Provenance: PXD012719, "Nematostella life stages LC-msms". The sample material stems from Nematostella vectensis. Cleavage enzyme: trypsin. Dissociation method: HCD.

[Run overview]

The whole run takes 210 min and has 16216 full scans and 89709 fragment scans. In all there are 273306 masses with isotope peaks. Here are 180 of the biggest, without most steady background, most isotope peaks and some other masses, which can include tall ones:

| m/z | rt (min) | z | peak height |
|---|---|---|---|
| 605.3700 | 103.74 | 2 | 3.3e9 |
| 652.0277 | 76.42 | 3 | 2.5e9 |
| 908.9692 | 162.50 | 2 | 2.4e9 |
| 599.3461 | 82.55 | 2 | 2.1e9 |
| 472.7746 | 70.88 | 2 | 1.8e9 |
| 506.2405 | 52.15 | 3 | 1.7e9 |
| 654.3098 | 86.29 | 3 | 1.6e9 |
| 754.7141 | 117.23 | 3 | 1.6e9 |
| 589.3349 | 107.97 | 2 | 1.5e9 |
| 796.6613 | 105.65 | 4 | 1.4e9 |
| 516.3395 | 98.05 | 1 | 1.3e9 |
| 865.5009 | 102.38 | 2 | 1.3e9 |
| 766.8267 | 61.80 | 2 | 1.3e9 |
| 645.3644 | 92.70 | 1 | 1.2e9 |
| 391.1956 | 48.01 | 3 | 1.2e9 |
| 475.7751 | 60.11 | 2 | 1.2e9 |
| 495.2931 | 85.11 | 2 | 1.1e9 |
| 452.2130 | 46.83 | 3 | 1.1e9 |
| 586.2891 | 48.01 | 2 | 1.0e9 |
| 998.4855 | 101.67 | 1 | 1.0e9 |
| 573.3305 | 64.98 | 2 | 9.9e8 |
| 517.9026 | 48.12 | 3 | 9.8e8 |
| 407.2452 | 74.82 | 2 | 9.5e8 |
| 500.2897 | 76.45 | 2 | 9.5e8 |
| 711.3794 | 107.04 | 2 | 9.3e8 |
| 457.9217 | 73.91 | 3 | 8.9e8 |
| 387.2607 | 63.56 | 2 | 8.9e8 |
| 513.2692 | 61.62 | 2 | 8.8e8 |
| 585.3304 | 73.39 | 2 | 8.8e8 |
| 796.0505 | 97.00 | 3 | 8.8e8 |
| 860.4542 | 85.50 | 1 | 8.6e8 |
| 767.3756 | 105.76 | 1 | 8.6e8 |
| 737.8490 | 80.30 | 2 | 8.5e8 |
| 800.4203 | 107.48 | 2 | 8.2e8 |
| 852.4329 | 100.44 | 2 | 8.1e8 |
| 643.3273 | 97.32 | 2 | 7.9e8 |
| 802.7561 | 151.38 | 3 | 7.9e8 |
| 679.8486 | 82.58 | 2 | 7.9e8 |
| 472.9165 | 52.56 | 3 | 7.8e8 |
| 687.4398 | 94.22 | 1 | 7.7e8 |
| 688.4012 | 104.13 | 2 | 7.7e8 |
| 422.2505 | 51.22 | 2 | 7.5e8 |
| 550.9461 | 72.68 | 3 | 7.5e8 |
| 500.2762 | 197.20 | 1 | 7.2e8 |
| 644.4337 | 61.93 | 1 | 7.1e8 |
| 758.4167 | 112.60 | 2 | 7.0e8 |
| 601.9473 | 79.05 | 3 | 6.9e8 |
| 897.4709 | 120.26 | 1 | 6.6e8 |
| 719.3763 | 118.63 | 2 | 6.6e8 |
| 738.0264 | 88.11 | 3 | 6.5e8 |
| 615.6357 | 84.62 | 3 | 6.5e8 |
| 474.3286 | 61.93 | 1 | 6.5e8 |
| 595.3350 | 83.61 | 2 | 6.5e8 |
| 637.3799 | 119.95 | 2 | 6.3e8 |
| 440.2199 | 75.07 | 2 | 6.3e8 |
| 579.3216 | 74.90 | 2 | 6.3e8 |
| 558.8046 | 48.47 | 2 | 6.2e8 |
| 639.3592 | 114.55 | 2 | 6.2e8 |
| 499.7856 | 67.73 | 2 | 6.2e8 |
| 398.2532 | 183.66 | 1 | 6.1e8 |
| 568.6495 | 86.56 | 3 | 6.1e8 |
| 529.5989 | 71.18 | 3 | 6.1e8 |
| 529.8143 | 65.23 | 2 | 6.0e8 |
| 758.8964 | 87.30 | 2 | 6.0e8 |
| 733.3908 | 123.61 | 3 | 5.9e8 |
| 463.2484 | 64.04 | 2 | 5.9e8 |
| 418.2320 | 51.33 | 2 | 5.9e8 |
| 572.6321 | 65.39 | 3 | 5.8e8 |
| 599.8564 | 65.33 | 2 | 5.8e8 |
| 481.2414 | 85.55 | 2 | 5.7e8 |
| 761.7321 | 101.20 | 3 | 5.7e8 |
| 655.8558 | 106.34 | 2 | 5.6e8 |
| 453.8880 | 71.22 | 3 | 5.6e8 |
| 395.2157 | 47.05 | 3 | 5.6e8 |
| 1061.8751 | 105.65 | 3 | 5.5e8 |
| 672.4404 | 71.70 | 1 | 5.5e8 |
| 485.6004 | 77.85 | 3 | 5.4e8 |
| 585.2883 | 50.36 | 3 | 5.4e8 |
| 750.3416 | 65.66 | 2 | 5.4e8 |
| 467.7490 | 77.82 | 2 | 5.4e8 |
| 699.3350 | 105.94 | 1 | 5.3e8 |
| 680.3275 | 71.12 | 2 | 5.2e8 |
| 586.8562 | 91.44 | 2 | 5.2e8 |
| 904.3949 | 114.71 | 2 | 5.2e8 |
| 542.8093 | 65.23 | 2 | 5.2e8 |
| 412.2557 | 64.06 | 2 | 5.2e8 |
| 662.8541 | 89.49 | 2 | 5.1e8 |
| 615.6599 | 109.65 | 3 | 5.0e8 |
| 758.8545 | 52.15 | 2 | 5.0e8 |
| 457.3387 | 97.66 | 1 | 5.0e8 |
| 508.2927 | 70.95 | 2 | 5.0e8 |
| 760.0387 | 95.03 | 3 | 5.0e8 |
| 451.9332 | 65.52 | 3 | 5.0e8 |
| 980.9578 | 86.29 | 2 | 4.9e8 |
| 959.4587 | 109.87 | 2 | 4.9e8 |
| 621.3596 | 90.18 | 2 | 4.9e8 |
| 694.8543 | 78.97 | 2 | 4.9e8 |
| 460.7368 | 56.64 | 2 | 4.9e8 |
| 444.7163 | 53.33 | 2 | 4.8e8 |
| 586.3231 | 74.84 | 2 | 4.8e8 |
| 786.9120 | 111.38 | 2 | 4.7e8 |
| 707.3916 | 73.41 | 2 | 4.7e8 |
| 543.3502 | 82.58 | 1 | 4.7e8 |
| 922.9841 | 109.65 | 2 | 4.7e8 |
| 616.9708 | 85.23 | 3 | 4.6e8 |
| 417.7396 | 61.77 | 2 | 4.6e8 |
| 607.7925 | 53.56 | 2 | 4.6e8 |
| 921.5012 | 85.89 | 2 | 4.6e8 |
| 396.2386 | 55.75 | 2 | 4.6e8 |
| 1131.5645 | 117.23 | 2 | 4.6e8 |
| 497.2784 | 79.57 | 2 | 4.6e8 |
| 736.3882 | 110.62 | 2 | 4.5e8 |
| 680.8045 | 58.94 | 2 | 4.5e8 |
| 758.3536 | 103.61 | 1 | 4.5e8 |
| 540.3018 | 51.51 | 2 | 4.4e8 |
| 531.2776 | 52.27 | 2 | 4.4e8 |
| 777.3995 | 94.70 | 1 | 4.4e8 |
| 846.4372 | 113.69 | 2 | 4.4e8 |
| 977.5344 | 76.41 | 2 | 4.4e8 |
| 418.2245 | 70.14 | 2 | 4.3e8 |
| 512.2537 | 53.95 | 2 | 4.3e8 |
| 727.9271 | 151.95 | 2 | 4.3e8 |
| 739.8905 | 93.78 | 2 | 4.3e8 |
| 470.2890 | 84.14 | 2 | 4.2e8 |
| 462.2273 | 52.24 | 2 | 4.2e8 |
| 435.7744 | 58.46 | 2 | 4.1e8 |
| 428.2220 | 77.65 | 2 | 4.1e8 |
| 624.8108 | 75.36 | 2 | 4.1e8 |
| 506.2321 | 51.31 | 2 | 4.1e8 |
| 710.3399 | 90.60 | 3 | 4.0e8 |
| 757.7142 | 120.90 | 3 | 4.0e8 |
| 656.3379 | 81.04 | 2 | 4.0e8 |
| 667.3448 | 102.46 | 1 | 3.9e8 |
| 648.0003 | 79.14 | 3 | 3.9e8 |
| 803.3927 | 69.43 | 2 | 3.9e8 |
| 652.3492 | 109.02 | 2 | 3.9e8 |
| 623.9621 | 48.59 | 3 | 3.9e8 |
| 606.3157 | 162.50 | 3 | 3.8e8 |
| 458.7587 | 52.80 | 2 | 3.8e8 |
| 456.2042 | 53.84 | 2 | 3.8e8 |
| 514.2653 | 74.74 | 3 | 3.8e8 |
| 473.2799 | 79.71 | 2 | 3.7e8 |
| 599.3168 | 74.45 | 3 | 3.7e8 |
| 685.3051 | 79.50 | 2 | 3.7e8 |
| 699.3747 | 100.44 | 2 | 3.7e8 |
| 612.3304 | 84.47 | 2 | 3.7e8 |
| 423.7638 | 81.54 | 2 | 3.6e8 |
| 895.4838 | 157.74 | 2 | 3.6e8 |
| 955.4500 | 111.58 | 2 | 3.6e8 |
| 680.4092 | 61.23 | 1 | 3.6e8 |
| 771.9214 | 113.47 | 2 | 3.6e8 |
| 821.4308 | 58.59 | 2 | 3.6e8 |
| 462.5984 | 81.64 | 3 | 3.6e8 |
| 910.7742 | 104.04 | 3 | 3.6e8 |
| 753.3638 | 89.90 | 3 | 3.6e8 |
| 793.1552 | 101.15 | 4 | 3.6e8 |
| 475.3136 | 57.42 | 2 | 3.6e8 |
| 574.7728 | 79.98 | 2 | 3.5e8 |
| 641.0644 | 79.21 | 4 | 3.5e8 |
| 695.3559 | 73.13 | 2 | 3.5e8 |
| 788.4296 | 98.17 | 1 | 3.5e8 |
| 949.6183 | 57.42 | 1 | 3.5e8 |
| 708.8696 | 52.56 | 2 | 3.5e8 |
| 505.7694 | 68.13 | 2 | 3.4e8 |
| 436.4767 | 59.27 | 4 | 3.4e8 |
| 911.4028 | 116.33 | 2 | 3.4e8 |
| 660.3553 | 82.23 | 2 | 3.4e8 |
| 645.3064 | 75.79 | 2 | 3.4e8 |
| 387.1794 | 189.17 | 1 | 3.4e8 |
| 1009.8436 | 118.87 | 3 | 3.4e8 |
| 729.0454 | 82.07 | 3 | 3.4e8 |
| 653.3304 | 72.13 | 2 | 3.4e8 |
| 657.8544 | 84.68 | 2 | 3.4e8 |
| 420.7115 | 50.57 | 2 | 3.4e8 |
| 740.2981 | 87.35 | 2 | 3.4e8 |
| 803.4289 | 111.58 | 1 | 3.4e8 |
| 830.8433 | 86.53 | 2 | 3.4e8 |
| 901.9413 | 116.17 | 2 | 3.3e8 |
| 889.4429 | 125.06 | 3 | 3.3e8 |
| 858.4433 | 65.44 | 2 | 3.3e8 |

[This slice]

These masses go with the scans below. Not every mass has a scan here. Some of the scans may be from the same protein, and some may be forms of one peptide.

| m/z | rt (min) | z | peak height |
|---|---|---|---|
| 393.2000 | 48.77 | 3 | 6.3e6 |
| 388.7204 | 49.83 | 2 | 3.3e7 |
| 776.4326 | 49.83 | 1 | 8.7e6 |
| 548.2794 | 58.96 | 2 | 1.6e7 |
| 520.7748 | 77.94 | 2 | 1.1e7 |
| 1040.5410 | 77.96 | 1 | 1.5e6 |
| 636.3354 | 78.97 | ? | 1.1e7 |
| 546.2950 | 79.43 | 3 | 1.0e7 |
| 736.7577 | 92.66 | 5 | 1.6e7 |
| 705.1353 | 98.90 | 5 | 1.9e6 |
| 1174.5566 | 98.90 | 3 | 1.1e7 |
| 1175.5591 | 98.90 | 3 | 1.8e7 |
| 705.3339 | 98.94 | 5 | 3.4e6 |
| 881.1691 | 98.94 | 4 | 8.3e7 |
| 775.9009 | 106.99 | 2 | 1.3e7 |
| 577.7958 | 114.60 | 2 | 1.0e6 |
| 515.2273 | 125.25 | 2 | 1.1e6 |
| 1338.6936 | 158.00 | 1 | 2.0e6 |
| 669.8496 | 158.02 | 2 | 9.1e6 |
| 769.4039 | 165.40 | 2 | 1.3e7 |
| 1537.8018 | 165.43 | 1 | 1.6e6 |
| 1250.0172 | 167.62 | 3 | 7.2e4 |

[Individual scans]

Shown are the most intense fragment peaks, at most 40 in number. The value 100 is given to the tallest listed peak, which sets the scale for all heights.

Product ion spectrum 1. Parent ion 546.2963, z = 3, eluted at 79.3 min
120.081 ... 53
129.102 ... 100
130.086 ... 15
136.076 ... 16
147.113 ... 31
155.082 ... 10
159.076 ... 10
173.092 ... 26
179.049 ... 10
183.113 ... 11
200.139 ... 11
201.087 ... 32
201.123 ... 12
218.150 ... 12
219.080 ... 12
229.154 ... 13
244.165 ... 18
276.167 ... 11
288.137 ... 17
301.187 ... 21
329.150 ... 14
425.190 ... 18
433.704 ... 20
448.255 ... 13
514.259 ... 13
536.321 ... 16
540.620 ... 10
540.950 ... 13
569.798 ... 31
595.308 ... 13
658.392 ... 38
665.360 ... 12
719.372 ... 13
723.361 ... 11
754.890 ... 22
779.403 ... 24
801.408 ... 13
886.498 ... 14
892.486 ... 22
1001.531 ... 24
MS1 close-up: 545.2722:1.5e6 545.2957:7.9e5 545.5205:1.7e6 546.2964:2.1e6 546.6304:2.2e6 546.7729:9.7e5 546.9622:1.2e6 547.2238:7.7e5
Best candidate: KAN[Deamidated]ALHDDLPLFGPK
Certainty: 95%
Labelled peaks: imm. F at 120.081 | y(1)-H2O at 129.102 | y(1)-NH3 at 130.086 | y(1) at 147.113 | internal GP at 155.082 | b(2)-NH3 at 183.113 | b(2) at 200.139 | y(2) at 244.165 | y(3) at 301.187 | b(8)-NH3(2+) at 425.190 | b(8)(2+) at 433.704 | y(4) at 448.255 | parent-NH3(3+) at 540.620 | parent-NH3(3+) 13C at 540.950 | y(10)(2+) at 569.798 | y(6) at 658.392 | y(13)(2+) at 719.372 | y(14)(2+) at 754.890 | y(8) at 886.498 | y(9) at 1001.531

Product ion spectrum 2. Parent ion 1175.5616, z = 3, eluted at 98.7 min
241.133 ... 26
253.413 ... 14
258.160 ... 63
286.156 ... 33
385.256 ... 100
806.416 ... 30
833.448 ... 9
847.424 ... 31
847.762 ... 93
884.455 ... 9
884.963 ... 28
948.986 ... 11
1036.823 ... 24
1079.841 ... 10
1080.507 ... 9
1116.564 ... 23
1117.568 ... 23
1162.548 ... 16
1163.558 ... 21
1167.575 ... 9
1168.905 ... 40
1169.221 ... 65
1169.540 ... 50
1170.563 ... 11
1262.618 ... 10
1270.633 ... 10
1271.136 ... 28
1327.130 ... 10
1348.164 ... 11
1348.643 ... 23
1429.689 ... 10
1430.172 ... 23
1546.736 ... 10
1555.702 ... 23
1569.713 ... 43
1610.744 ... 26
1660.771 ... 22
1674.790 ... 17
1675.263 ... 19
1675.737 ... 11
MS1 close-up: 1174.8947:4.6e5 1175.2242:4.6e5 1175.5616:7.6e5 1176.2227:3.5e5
Best candidate: WVETMYGDTVAWGEERPNQRPGETFAEPLR at M+3
Certainty: 90%
Labelled peaks: a(2) at 258.160 | b(2) at 286.156 | y(3) at 385.256 | y(14)(2+) at 806.416 | y(7) at 833.448 | y(15)(2+) at 884.455 | y(15)(2+) 13C at 884.963 | y(16)(2+) at 948.986 | y(10) at 1116.564 | y(10) 13C at 1117.568 | y(20)(2+) at 1170.563 | y(22)(2+) at 1270.633 | y(22)(2+) 13C at 1271.136 | y(25)-NH3(2+) at 1429.689

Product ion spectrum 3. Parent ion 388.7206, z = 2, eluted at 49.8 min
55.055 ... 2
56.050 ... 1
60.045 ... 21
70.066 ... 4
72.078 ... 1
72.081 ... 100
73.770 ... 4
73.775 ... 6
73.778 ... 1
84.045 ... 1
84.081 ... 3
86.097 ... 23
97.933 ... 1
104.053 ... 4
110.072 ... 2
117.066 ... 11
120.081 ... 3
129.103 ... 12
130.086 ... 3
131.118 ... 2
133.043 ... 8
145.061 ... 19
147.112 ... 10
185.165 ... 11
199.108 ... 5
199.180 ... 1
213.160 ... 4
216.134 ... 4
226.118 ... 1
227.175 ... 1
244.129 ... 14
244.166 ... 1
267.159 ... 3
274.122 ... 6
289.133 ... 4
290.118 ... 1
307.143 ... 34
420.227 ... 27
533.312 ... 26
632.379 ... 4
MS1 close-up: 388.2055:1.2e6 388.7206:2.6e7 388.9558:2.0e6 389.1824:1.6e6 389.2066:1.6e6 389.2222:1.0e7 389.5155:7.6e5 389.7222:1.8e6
Best candidate: SGVILC[Carbamidomethyl]K
Certainty: 99%
Labelled peaks: a(1) at 60.045 | imm. V at 72.081 | imm. K-NH3 at 84.081 | imm. L/I at 86.097 | a(2) at 117.066 | y(1)-H2O at 129.103 | y(1)-NH3 at 130.086 | imm. C(cam) at 133.043 | b(2) at 145.061 | y(1) at 147.112 | internal VI-CO at 185.165 | internal IL-CO at 199.180 | internal VI at 213.160 | a(3) at 216.134 | b(3)-H2O at 226.118 | internal IL at 227.175 | b(3) at 244.129 | y(4)(2+) at 267.159 | internal LC[Carbamidomethyl] at 274.122 | y(2)-H2O at 289.133 | y(2)-NH3 at 290.118 | y(2) at 307.143 | y(3) at 420.227 | y(4) at 533.312 | y(5) at 632.379

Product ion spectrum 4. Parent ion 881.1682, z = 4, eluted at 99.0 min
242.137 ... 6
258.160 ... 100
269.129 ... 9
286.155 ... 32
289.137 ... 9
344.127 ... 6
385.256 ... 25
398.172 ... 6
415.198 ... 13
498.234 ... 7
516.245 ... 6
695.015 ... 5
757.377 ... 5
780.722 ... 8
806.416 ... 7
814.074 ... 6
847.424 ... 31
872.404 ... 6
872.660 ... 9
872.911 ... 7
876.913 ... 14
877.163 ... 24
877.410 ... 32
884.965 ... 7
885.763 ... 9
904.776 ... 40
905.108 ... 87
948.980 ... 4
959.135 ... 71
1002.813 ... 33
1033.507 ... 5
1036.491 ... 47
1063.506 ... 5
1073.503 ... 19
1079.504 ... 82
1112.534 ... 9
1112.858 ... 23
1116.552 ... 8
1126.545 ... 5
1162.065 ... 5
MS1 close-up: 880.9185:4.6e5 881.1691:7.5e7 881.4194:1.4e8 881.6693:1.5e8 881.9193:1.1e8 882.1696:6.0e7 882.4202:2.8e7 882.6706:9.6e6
Best candidate: WVETMYGDTVAWGEERPNQRPGETFAEPLR
Certainty: 90%
Labelled peaks: a(2) at 258.160 | b(2) at 286.155 | y(3) at 385.256 | b(3) at 415.198 | b(4)-H2O at 498.234 | b(4) at 516.245 | y(18)(3+) at 695.015 | y(20)(3+) at 780.722 | y(14)(2+) at 806.416 | y(22)(3+) at 847.424 | parent-NH3(4+) at 876.913 | parent-NH3(4+) 13C at 877.163 | parent-NH3(4+) 13C2 at 877.410 | y(23)(3+) at 885.763 | y(24)(3+) at 904.776 | y(24)(3+) 13C at 905.108 | y(16)(2+) at 948.980 | y(25)(3+) at 959.135 | y(26)(3+) at 1002.813 | y(18)-NH3(2+) at 1033.507 | y(27)(3+) at 1036.491 | y(28)(3+) at 1079.504 | y(29)(3+) at 1112.534 | y(19)-NH3(2+) at 1126.545 | y(20)-NH3(2+) at 1162.065

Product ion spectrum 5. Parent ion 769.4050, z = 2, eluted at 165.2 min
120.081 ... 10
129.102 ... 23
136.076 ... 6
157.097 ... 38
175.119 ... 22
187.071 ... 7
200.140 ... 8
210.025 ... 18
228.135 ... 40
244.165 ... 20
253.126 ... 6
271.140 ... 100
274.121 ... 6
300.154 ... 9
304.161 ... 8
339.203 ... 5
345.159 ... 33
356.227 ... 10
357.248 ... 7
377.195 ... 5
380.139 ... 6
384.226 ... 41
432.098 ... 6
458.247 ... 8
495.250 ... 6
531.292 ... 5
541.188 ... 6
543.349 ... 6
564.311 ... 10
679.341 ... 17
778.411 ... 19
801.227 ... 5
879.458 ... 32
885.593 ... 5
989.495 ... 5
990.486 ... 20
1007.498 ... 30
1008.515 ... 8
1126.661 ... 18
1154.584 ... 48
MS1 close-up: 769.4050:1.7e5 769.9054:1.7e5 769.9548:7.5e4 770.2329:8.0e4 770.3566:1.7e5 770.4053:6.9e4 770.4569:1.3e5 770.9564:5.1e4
Best candidate: [Carbamyl]-LNLFQTVDLFER
Certainty: 90%
Labelled peaks: imm. F at 120.081 | a(1) at 129.102 | b(1) at 157.097 | y(1) at 175.119 | internal NL-CO at 200.140 | internal NL at 228.135 | b(2)-H2O at 253.126 | b(2) at 271.140 | y(2) at 304.161 | a(3) at 356.227 | b(3) at 384.226 | b(4) at 531.292 | y(4) at 564.311 | y(5) at 679.341 | y(6) at 778.411 | y(7) at 879.458 | y(8)-NH3 at 990.486 | y(9) at 1154.584

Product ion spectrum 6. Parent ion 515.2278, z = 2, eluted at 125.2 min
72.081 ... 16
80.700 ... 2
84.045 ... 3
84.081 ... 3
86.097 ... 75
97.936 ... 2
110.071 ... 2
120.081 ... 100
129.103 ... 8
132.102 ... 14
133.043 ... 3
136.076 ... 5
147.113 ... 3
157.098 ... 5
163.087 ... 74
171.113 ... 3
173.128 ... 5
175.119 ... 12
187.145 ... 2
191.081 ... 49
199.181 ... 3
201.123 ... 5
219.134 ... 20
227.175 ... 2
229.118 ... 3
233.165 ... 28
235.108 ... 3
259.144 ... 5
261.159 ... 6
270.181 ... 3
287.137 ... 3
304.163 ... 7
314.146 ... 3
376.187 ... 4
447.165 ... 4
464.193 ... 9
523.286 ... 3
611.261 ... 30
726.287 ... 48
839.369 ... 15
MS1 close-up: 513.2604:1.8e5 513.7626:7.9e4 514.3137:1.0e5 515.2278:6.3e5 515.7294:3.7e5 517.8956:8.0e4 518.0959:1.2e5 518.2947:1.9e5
Best candidate: [Carbamyl]-FLDFC[Carbamidomethyl]ER
Certainty: 90%
Labelled peaks: imm. E-H2O at 84.045 | imm. L/I at 86.097 | imm. F at 120.081 | imm. C(cam) at 133.043 | a(1) at 163.087 | y(1) at 175.119 | b(1) at 191.081 | internal LD-CO at 201.123 | internal LD at 229.118 | y(2)-NH3 at 287.137 | b(2) at 304.163 | internal LDF at 376.187 | y(3)-NH3 at 447.165 | y(3) at 464.193 | y(4) at 611.261 | b(5) at 726.287 | y(6) at 839.369

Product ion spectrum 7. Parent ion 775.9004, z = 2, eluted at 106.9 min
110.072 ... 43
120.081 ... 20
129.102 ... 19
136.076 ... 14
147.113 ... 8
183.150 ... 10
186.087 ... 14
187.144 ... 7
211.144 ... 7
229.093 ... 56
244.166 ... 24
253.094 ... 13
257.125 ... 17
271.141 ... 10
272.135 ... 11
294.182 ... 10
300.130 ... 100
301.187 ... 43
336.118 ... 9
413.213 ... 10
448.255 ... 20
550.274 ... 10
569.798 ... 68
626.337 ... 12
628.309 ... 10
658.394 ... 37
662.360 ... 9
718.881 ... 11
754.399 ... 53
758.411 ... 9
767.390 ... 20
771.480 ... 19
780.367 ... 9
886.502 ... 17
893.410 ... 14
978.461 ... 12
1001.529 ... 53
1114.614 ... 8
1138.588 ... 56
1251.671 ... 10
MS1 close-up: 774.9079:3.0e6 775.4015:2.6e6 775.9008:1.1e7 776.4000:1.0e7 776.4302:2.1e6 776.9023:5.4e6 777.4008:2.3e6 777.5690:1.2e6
Relative to scan 1, the neutral mass is about 86.08 Da lighter. Shared peaks include scan 1's y(1), y(2), y(3), y(4), y(6), y(8), y(9) and y(10)(2+).
Best candidate: [Carbamyl]-ANALHDDLPLFGPK
Certainty: 90%
Labelled peaks: imm. H at 110.072 | imm. F at 120.081 | y(1)-H2O at 129.102 | y(1) at 147.113 | internal LP-CO at 183.150 | internal NA at 186.087 | internal LP at 211.144 | b(2) at 229.093 | y(2) at 244.166 | internal HD at 253.094 | a(3) at 272.135 | b(3) at 300.130 | y(3) at 301.187 | b(4) at 413.213 | y(4) at 448.255 | b(5) at 550.274 | y(10)(2+) at 569.798 | y(11)(2+) at 626.337 | y(6) at 658.394 | y(13)(2+) at 718.881 | parent-NH3(2+) at 767.390 | y(7) at 771.480 | y(8) at 886.502 | b(8) at 893.410 | y(9) at 1001.529 | y(10) at 1138.588 | y(11) at 1251.671

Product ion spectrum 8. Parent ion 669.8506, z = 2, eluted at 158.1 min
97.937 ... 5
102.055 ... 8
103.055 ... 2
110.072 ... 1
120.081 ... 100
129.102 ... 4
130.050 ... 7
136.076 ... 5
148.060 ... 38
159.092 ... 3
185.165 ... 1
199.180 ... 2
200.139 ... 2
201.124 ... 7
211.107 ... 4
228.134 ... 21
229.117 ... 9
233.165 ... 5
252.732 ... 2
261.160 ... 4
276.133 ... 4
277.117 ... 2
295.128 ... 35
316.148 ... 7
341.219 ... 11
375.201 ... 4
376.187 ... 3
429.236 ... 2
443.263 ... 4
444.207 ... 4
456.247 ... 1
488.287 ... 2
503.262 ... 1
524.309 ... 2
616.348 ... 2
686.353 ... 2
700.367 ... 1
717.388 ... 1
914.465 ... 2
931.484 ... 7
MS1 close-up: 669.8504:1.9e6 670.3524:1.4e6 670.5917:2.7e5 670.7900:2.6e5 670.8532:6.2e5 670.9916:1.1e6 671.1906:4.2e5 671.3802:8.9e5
Best candidate: LNLFQTVDLFE
Certainty: 99%
Labelled peaks: imm. E at 102.055 | imm. F at 120.081 | y(1)-H2O at 130.050 | y(1) at 148.060 | a(2) at 200.139 | internal TV at 201.124 | b(2)-NH3 at 211.107 | b(2) at 228.134 | internal DL at 229.117 | internal LF-CO at 233.165 | internal LF at 261.160 | internal FQ at 276.133 | y(2)-H2O at 277.117 | y(2) at 295.128 | internal TVD at 316.148 | b(3) at 341.219 | internal NLF at 375.201 | internal DLF at 376.187 | internal TVDL at 429.236 | internal QTVD at 444.207 | b(4) at 488.287 | internal NLFQ at 503.262 | b(5) at 616.348 | b(6)-NH3 at 700.367 | b(6) at 717.388 | b(8)-NH3 at 914.465 | b(8) at 931.484

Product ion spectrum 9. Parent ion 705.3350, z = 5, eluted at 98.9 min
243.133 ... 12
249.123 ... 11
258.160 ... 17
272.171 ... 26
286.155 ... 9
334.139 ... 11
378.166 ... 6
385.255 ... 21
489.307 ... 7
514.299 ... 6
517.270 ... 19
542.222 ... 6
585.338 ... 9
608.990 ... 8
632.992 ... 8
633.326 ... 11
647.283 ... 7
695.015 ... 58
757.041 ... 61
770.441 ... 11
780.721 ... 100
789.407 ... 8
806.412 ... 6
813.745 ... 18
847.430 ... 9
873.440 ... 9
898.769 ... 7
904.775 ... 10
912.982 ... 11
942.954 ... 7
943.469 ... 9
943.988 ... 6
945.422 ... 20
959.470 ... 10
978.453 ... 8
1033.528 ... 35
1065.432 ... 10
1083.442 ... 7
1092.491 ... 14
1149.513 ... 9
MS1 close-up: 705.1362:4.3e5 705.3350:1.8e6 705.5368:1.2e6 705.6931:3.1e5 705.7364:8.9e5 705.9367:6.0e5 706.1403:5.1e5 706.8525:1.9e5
Best candidate: WVETMYGDTVAWGEERPNQRPGETFAEPLR at M+1
Certainty: 80%
Labelled peaks: internal TF at 249.123 | a(2) at 258.160 | b(2) at 286.155 | internal ETF at 378.166 | y(3) at 385.255 | y(4) at 514.299 | y(5) at 585.338 | y(16)(3+) at 632.992 | y(16)(3+) 13C at 633.326 | b(5) at 647.283 | y(18)(3+) at 695.015 | y(19)(3+) at 757.041 | y(20)(3+) at 780.721 | y(14)(2+) at 806.412 | y(21)(3+) at 813.745 | y(22)(3+) at 847.430 | y(24)(3+) at 904.775 | b(9)-H2O at 1065.432 | b(9) at 1083.442

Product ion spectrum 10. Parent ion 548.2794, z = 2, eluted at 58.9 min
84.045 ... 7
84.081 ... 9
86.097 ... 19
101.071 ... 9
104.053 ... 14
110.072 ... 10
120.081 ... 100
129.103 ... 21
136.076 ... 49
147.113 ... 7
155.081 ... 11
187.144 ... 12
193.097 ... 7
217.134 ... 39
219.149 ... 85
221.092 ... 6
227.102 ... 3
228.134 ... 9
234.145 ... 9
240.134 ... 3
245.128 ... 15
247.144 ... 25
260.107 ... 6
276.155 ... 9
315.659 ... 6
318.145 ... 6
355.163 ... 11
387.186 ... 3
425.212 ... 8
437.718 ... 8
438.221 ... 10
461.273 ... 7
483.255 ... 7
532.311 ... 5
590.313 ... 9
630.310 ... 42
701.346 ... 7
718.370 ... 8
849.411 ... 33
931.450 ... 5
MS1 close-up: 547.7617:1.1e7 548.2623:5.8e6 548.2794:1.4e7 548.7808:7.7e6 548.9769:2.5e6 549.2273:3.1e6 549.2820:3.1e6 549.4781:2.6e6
Best candidate: FVMQENISK
Certainty: 99%
Labelled peaks: imm. E-H2O at 84.045 | imm. K-NH3 at 84.081 | imm. L/I at 86.097 | imm. Q at 101.071 | imm. M at 104.053 | imm. F at 120.081 | y(1)-H2O at 129.103 | y(1) at 147.113 | a(2) at 219.149 | internal NI at 228.134 | y(2) at 234.145 | b(2) at 247.144 | internal MQ at 260.107 | y(7)(2+) at 425.212 | y(4) at 461.273 | y(5) at 590.313 | y(6)-NH3 at 701.346 | y(6) at 718.370 | y(7) at 849.411

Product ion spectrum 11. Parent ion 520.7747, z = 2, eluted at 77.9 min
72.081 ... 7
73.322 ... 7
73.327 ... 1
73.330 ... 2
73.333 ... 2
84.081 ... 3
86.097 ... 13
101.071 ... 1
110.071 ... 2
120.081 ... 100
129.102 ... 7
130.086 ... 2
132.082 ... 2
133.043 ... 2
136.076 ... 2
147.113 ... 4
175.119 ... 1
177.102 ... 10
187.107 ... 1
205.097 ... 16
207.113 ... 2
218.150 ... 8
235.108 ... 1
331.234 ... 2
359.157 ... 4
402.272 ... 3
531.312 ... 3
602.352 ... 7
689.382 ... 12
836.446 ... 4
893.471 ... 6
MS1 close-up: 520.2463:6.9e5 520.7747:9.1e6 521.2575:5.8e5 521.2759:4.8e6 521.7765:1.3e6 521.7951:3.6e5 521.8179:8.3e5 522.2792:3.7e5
Best candidate: FGFSAEAIAK
Certainty: 99%
Labelled peaks: imm. K-NH3 at 84.081 | imm. L/I at 86.097 | imm. F at 120.081 | y(1)-H2O at 129.102 | y(1)-NH3 at 130.086 | y(1) at 147.113 | a(2) at 177.102 | b(2) at 205.097 | internal FS-CO at 207.113 | y(2) at 218.150 | internal FS at 235.108 | y(3) at 331.234 | internal SAEA at 359.157 | y(4) at 402.272 | y(5) at 531.312 | y(6) at 602.352 | y(7) at 689.382 | y(8) at 836.446 | y(9) at 893.471

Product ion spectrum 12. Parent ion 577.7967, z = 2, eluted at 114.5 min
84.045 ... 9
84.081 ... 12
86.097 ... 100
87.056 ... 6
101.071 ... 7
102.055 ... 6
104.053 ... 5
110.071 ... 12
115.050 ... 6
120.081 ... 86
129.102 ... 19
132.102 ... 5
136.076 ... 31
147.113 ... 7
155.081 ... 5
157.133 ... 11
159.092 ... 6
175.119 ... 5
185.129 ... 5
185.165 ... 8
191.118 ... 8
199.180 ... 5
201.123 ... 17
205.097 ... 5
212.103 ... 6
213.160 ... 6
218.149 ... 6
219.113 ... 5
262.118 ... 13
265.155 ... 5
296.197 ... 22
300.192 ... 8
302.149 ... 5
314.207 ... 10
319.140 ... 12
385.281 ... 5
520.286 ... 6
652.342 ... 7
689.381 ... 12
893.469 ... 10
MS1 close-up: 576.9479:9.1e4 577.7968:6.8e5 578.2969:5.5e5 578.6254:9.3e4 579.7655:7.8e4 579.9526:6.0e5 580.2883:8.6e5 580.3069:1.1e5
Against scan 11, the neutral mass is about 114.04 Da heavier. Shared peaks include scan 11's y(1), y(2), y(7) and y(9). Moved by the same mass: scan 11's b(2) to 319.140 (b(3) here).
Best candidate: [Carbamyl]-AFGFSAEAIAK
Certainty: 85%
Labelled peaks: imm. E-H2O at 84.045 | imm. K-NH3 at 84.081 | imm. L/I at 86.097 | a(1) at 87.056 | imm. E at 102.055 | b(1) at 115.050 | imm. F at 120.081 | y(1)-H2O at 129.102 | y(1) at 147.113 | internal AI-CO at 157.133 | internal AI at 185.129 | y(2)-NH3 at 201.123 | internal FG at 205.097 | y(2) at 218.149 | b(2) at 262.118 | y(3)-NH3 at 314.207 | b(3) at 319.140 | y(7) at 689.381 | y(9) at 893.469

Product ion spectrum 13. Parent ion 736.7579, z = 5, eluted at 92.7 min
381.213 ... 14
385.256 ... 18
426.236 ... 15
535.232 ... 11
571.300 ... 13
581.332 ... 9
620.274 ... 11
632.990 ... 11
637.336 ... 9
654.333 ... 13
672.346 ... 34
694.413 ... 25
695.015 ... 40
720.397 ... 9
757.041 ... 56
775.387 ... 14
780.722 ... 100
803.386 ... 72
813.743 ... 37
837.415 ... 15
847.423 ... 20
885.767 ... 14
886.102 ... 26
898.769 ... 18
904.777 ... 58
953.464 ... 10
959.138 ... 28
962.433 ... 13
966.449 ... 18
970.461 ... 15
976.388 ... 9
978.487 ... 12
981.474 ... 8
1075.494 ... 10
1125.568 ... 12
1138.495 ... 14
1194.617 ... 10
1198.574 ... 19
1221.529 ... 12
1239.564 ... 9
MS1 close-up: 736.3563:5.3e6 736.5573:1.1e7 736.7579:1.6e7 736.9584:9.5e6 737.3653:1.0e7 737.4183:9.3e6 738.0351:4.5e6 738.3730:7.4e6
Best candidate: RWVETMYGDTVAWGEERPNQRPGETFAEPLR at M+2
Certainty: 85%
Labelled peaks: y(3) at 385.256 | b(4) at 571.300 | b(10)(2+) at 620.274 | y(16)(3+) at 632.990 | b(5)-H2O at 654.333 | b(5) at 672.346 | y(18)(3+) at 695.015 | y(19)(3+) at 757.041 | a(6) at 775.387 | y(20)(3+) at 780.722 | b(6) at 803.386 | y(21)(3+) at 813.743 | y(22)(3+) at 847.423 | y(23)(3+) at 885.767 | y(23)(3+) 13C at 886.102 | y(24)(3+) at 904.777 | y(25)(3+) at 959.138 | b(7) at 966.449 | b(9) at 1138.495 | b(10)-H2O at 1221.529 | b(10) at 1239.564

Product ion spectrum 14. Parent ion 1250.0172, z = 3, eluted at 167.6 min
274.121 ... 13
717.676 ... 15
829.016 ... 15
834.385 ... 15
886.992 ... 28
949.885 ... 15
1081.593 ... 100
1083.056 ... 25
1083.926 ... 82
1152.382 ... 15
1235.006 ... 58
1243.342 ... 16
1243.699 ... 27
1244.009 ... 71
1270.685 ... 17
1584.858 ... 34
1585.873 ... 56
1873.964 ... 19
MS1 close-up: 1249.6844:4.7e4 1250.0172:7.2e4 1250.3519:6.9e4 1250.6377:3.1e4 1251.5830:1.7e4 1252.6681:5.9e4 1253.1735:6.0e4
Best candidate: VLGLDRLNLFQTVDLFERQNVGMVITTLQAVSR at M+2
Certainty: 30%
Next best: VLGLDRLN[Deamidated]LFQTVDLFERQNVGMVITTLQAVSR at M+1 (20%); VLGLDRLNLFQ[Deamidated]TVDLFERQNVGMVITTLQAVSR at M+1 (10%)
Labelled peaks (first sequence): y(16)(2+) at 886.992 | y(19)(2+) at 1081.593 | parent-H2O(3+) at 1243.342 | parent-NH3(3+) at 1243.699 | b(14) at 1584.858 | b(14) 13C at 1585.873

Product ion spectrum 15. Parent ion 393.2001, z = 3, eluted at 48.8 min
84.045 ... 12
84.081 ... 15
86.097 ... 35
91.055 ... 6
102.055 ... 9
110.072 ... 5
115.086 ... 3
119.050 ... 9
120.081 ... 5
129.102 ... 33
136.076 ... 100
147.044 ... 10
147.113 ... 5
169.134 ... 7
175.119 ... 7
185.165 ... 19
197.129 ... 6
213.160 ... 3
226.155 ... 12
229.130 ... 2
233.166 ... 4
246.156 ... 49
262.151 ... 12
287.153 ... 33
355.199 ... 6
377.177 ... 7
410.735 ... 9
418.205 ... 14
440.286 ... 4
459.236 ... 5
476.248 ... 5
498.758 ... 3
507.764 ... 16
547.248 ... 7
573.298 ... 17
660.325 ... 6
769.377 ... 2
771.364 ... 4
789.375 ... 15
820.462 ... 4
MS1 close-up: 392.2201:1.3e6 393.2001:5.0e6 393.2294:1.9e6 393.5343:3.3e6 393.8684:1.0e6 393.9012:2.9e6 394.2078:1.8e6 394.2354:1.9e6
Best candidate: YPKELEGN[Deamidated]AR
Certainty: 99%
Labelled peaks: imm. E-H2O at 84.045 | imm. K-NH3 at 84.081 | imm. L/I at 86.097 | imm. E at 102.055 | imm. Y at 136.076 | y(1) at 175.119 | internal PK at 226.155 | y(2)-NH3 at 229.130 | y(2) at 246.156 | internal PKE at 355.199 | y(4) at 418.205 | y(8)(2+) at 459.236 | y(9)-H2O(2+) at 498.758 | y(9)(2+) at 507.764 | y(5) at 547.248 | y(6) at 660.325 | y(7)-H2O at 771.364 | y(7) at 789.375

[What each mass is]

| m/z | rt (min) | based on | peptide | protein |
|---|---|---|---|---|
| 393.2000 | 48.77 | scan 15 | YPKELEGN[Deamidated]AR | Calponin-homology (CH) domain-containing protein (A7RPE4) |
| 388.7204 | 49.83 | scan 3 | SGVILC[Carbamidomethyl]K | Calponin-homology (CH) domain-containing protein (A7RPE4) |
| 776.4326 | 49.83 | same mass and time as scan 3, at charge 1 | SGVILC[Carbamidomethyl]K | Calponin-homology (CH) domain-containing protein (A7RPE4) |
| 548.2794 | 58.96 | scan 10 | FVMQENISK | Calponin-homology (CH) domain-containing protein (A7RPE4) |
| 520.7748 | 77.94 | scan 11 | FGFSAEAIAK | Calponin-homology (CH) domain-containing protein (A7RPE4) |
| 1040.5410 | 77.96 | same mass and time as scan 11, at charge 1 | FGFSAEAIAK | Calponin-homology (CH) domain-containing protein (A7RPE4) |
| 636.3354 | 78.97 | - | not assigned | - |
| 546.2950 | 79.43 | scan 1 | KAN[Deamidated]ALHDDLPLFGPK | Calponin-homology (CH) domain-containing protein (A7RPE4) |
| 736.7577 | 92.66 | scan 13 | RWVETMYGDTVAWGEERPNQRPGETFAEPLR at M+2 | Calponin-homology (CH) domain-containing protein (A7RPE4) |
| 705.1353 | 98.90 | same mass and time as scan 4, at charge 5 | WVETMYGDTVAWGEERPNQRPGETFAEPLR | Calponin-homology (CH) domain-containing protein (A7RPE4) |
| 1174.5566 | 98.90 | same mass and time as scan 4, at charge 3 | WVETMYGDTVAWGEERPNQRPGETFAEPLR | Calponin-homology (CH) domain-containing protein (A7RPE4) |
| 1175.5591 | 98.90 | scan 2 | WVETMYGDTVAWGEERPNQRPGETFAEPLR at M+3 | Calponin-homology (CH) domain-containing protein (A7RPE4) |
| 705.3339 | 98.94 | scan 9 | WVETMYGDTVAWGEERPNQRPGETFAEPLR at M+1 (uncertain) | Calponin-homology (CH) domain-containing protein (A7RPE4), if the peptide is right |
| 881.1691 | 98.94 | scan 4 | WVETMYGDTVAWGEERPNQRPGETFAEPLR | Calponin-homology (CH) domain-containing protein (A7RPE4) |
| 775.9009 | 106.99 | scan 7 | [Carbamyl]-ANALHDDLPLFGPK | Calponin-homology (CH) domain-containing protein (A7RPE4) |
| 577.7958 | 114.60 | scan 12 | [Carbamyl]-AFGFSAEAIAK | Calponin-homology (CH) domain-containing protein (A7RPE4) |
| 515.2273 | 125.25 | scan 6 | [Carbamyl]-FLDFC[Carbamidomethyl]ER | Calponin-homology (CH) domain-containing protein (A7RPE4) |
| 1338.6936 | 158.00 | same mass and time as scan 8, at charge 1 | LNLFQTVDLFE | Calponin-homology (CH) domain-containing protein (A7RPE4) |
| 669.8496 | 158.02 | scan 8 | LNLFQTVDLFE | Calponin-homology (CH) domain-containing protein (A7RPE4) |
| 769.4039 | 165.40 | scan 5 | [Carbamyl]-LNLFQTVDLFER | Calponin-homology (CH) domain-containing protein (A7RPE4) |
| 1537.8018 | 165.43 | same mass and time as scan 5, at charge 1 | [Carbamyl]-LNLFQTVDLFER | Calponin-homology (CH) domain-containing protein (A7RPE4) |
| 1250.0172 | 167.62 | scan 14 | VLGLDRLNLFQTVDLFERQNVGMVITTLQAVSR at M+2 (only a guess) | Calponin-homology (CH) domain-containing protein (A7RPE4), if the peptide is right |

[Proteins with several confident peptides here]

- Scans 1, 2, 3, 4, 5, 6, 7, 8, 10, 11, 12, 13 and 15: 12 peptides of Calponin-homology (CH) domain-containing protein (NEMVEDRAFT_v1g200103, A7RPE4). These scans cover residues 6-16, 21-68, 88-103, 110-121 and 137-151 of its 176 residues. Scans 9 and 14 may belong here too.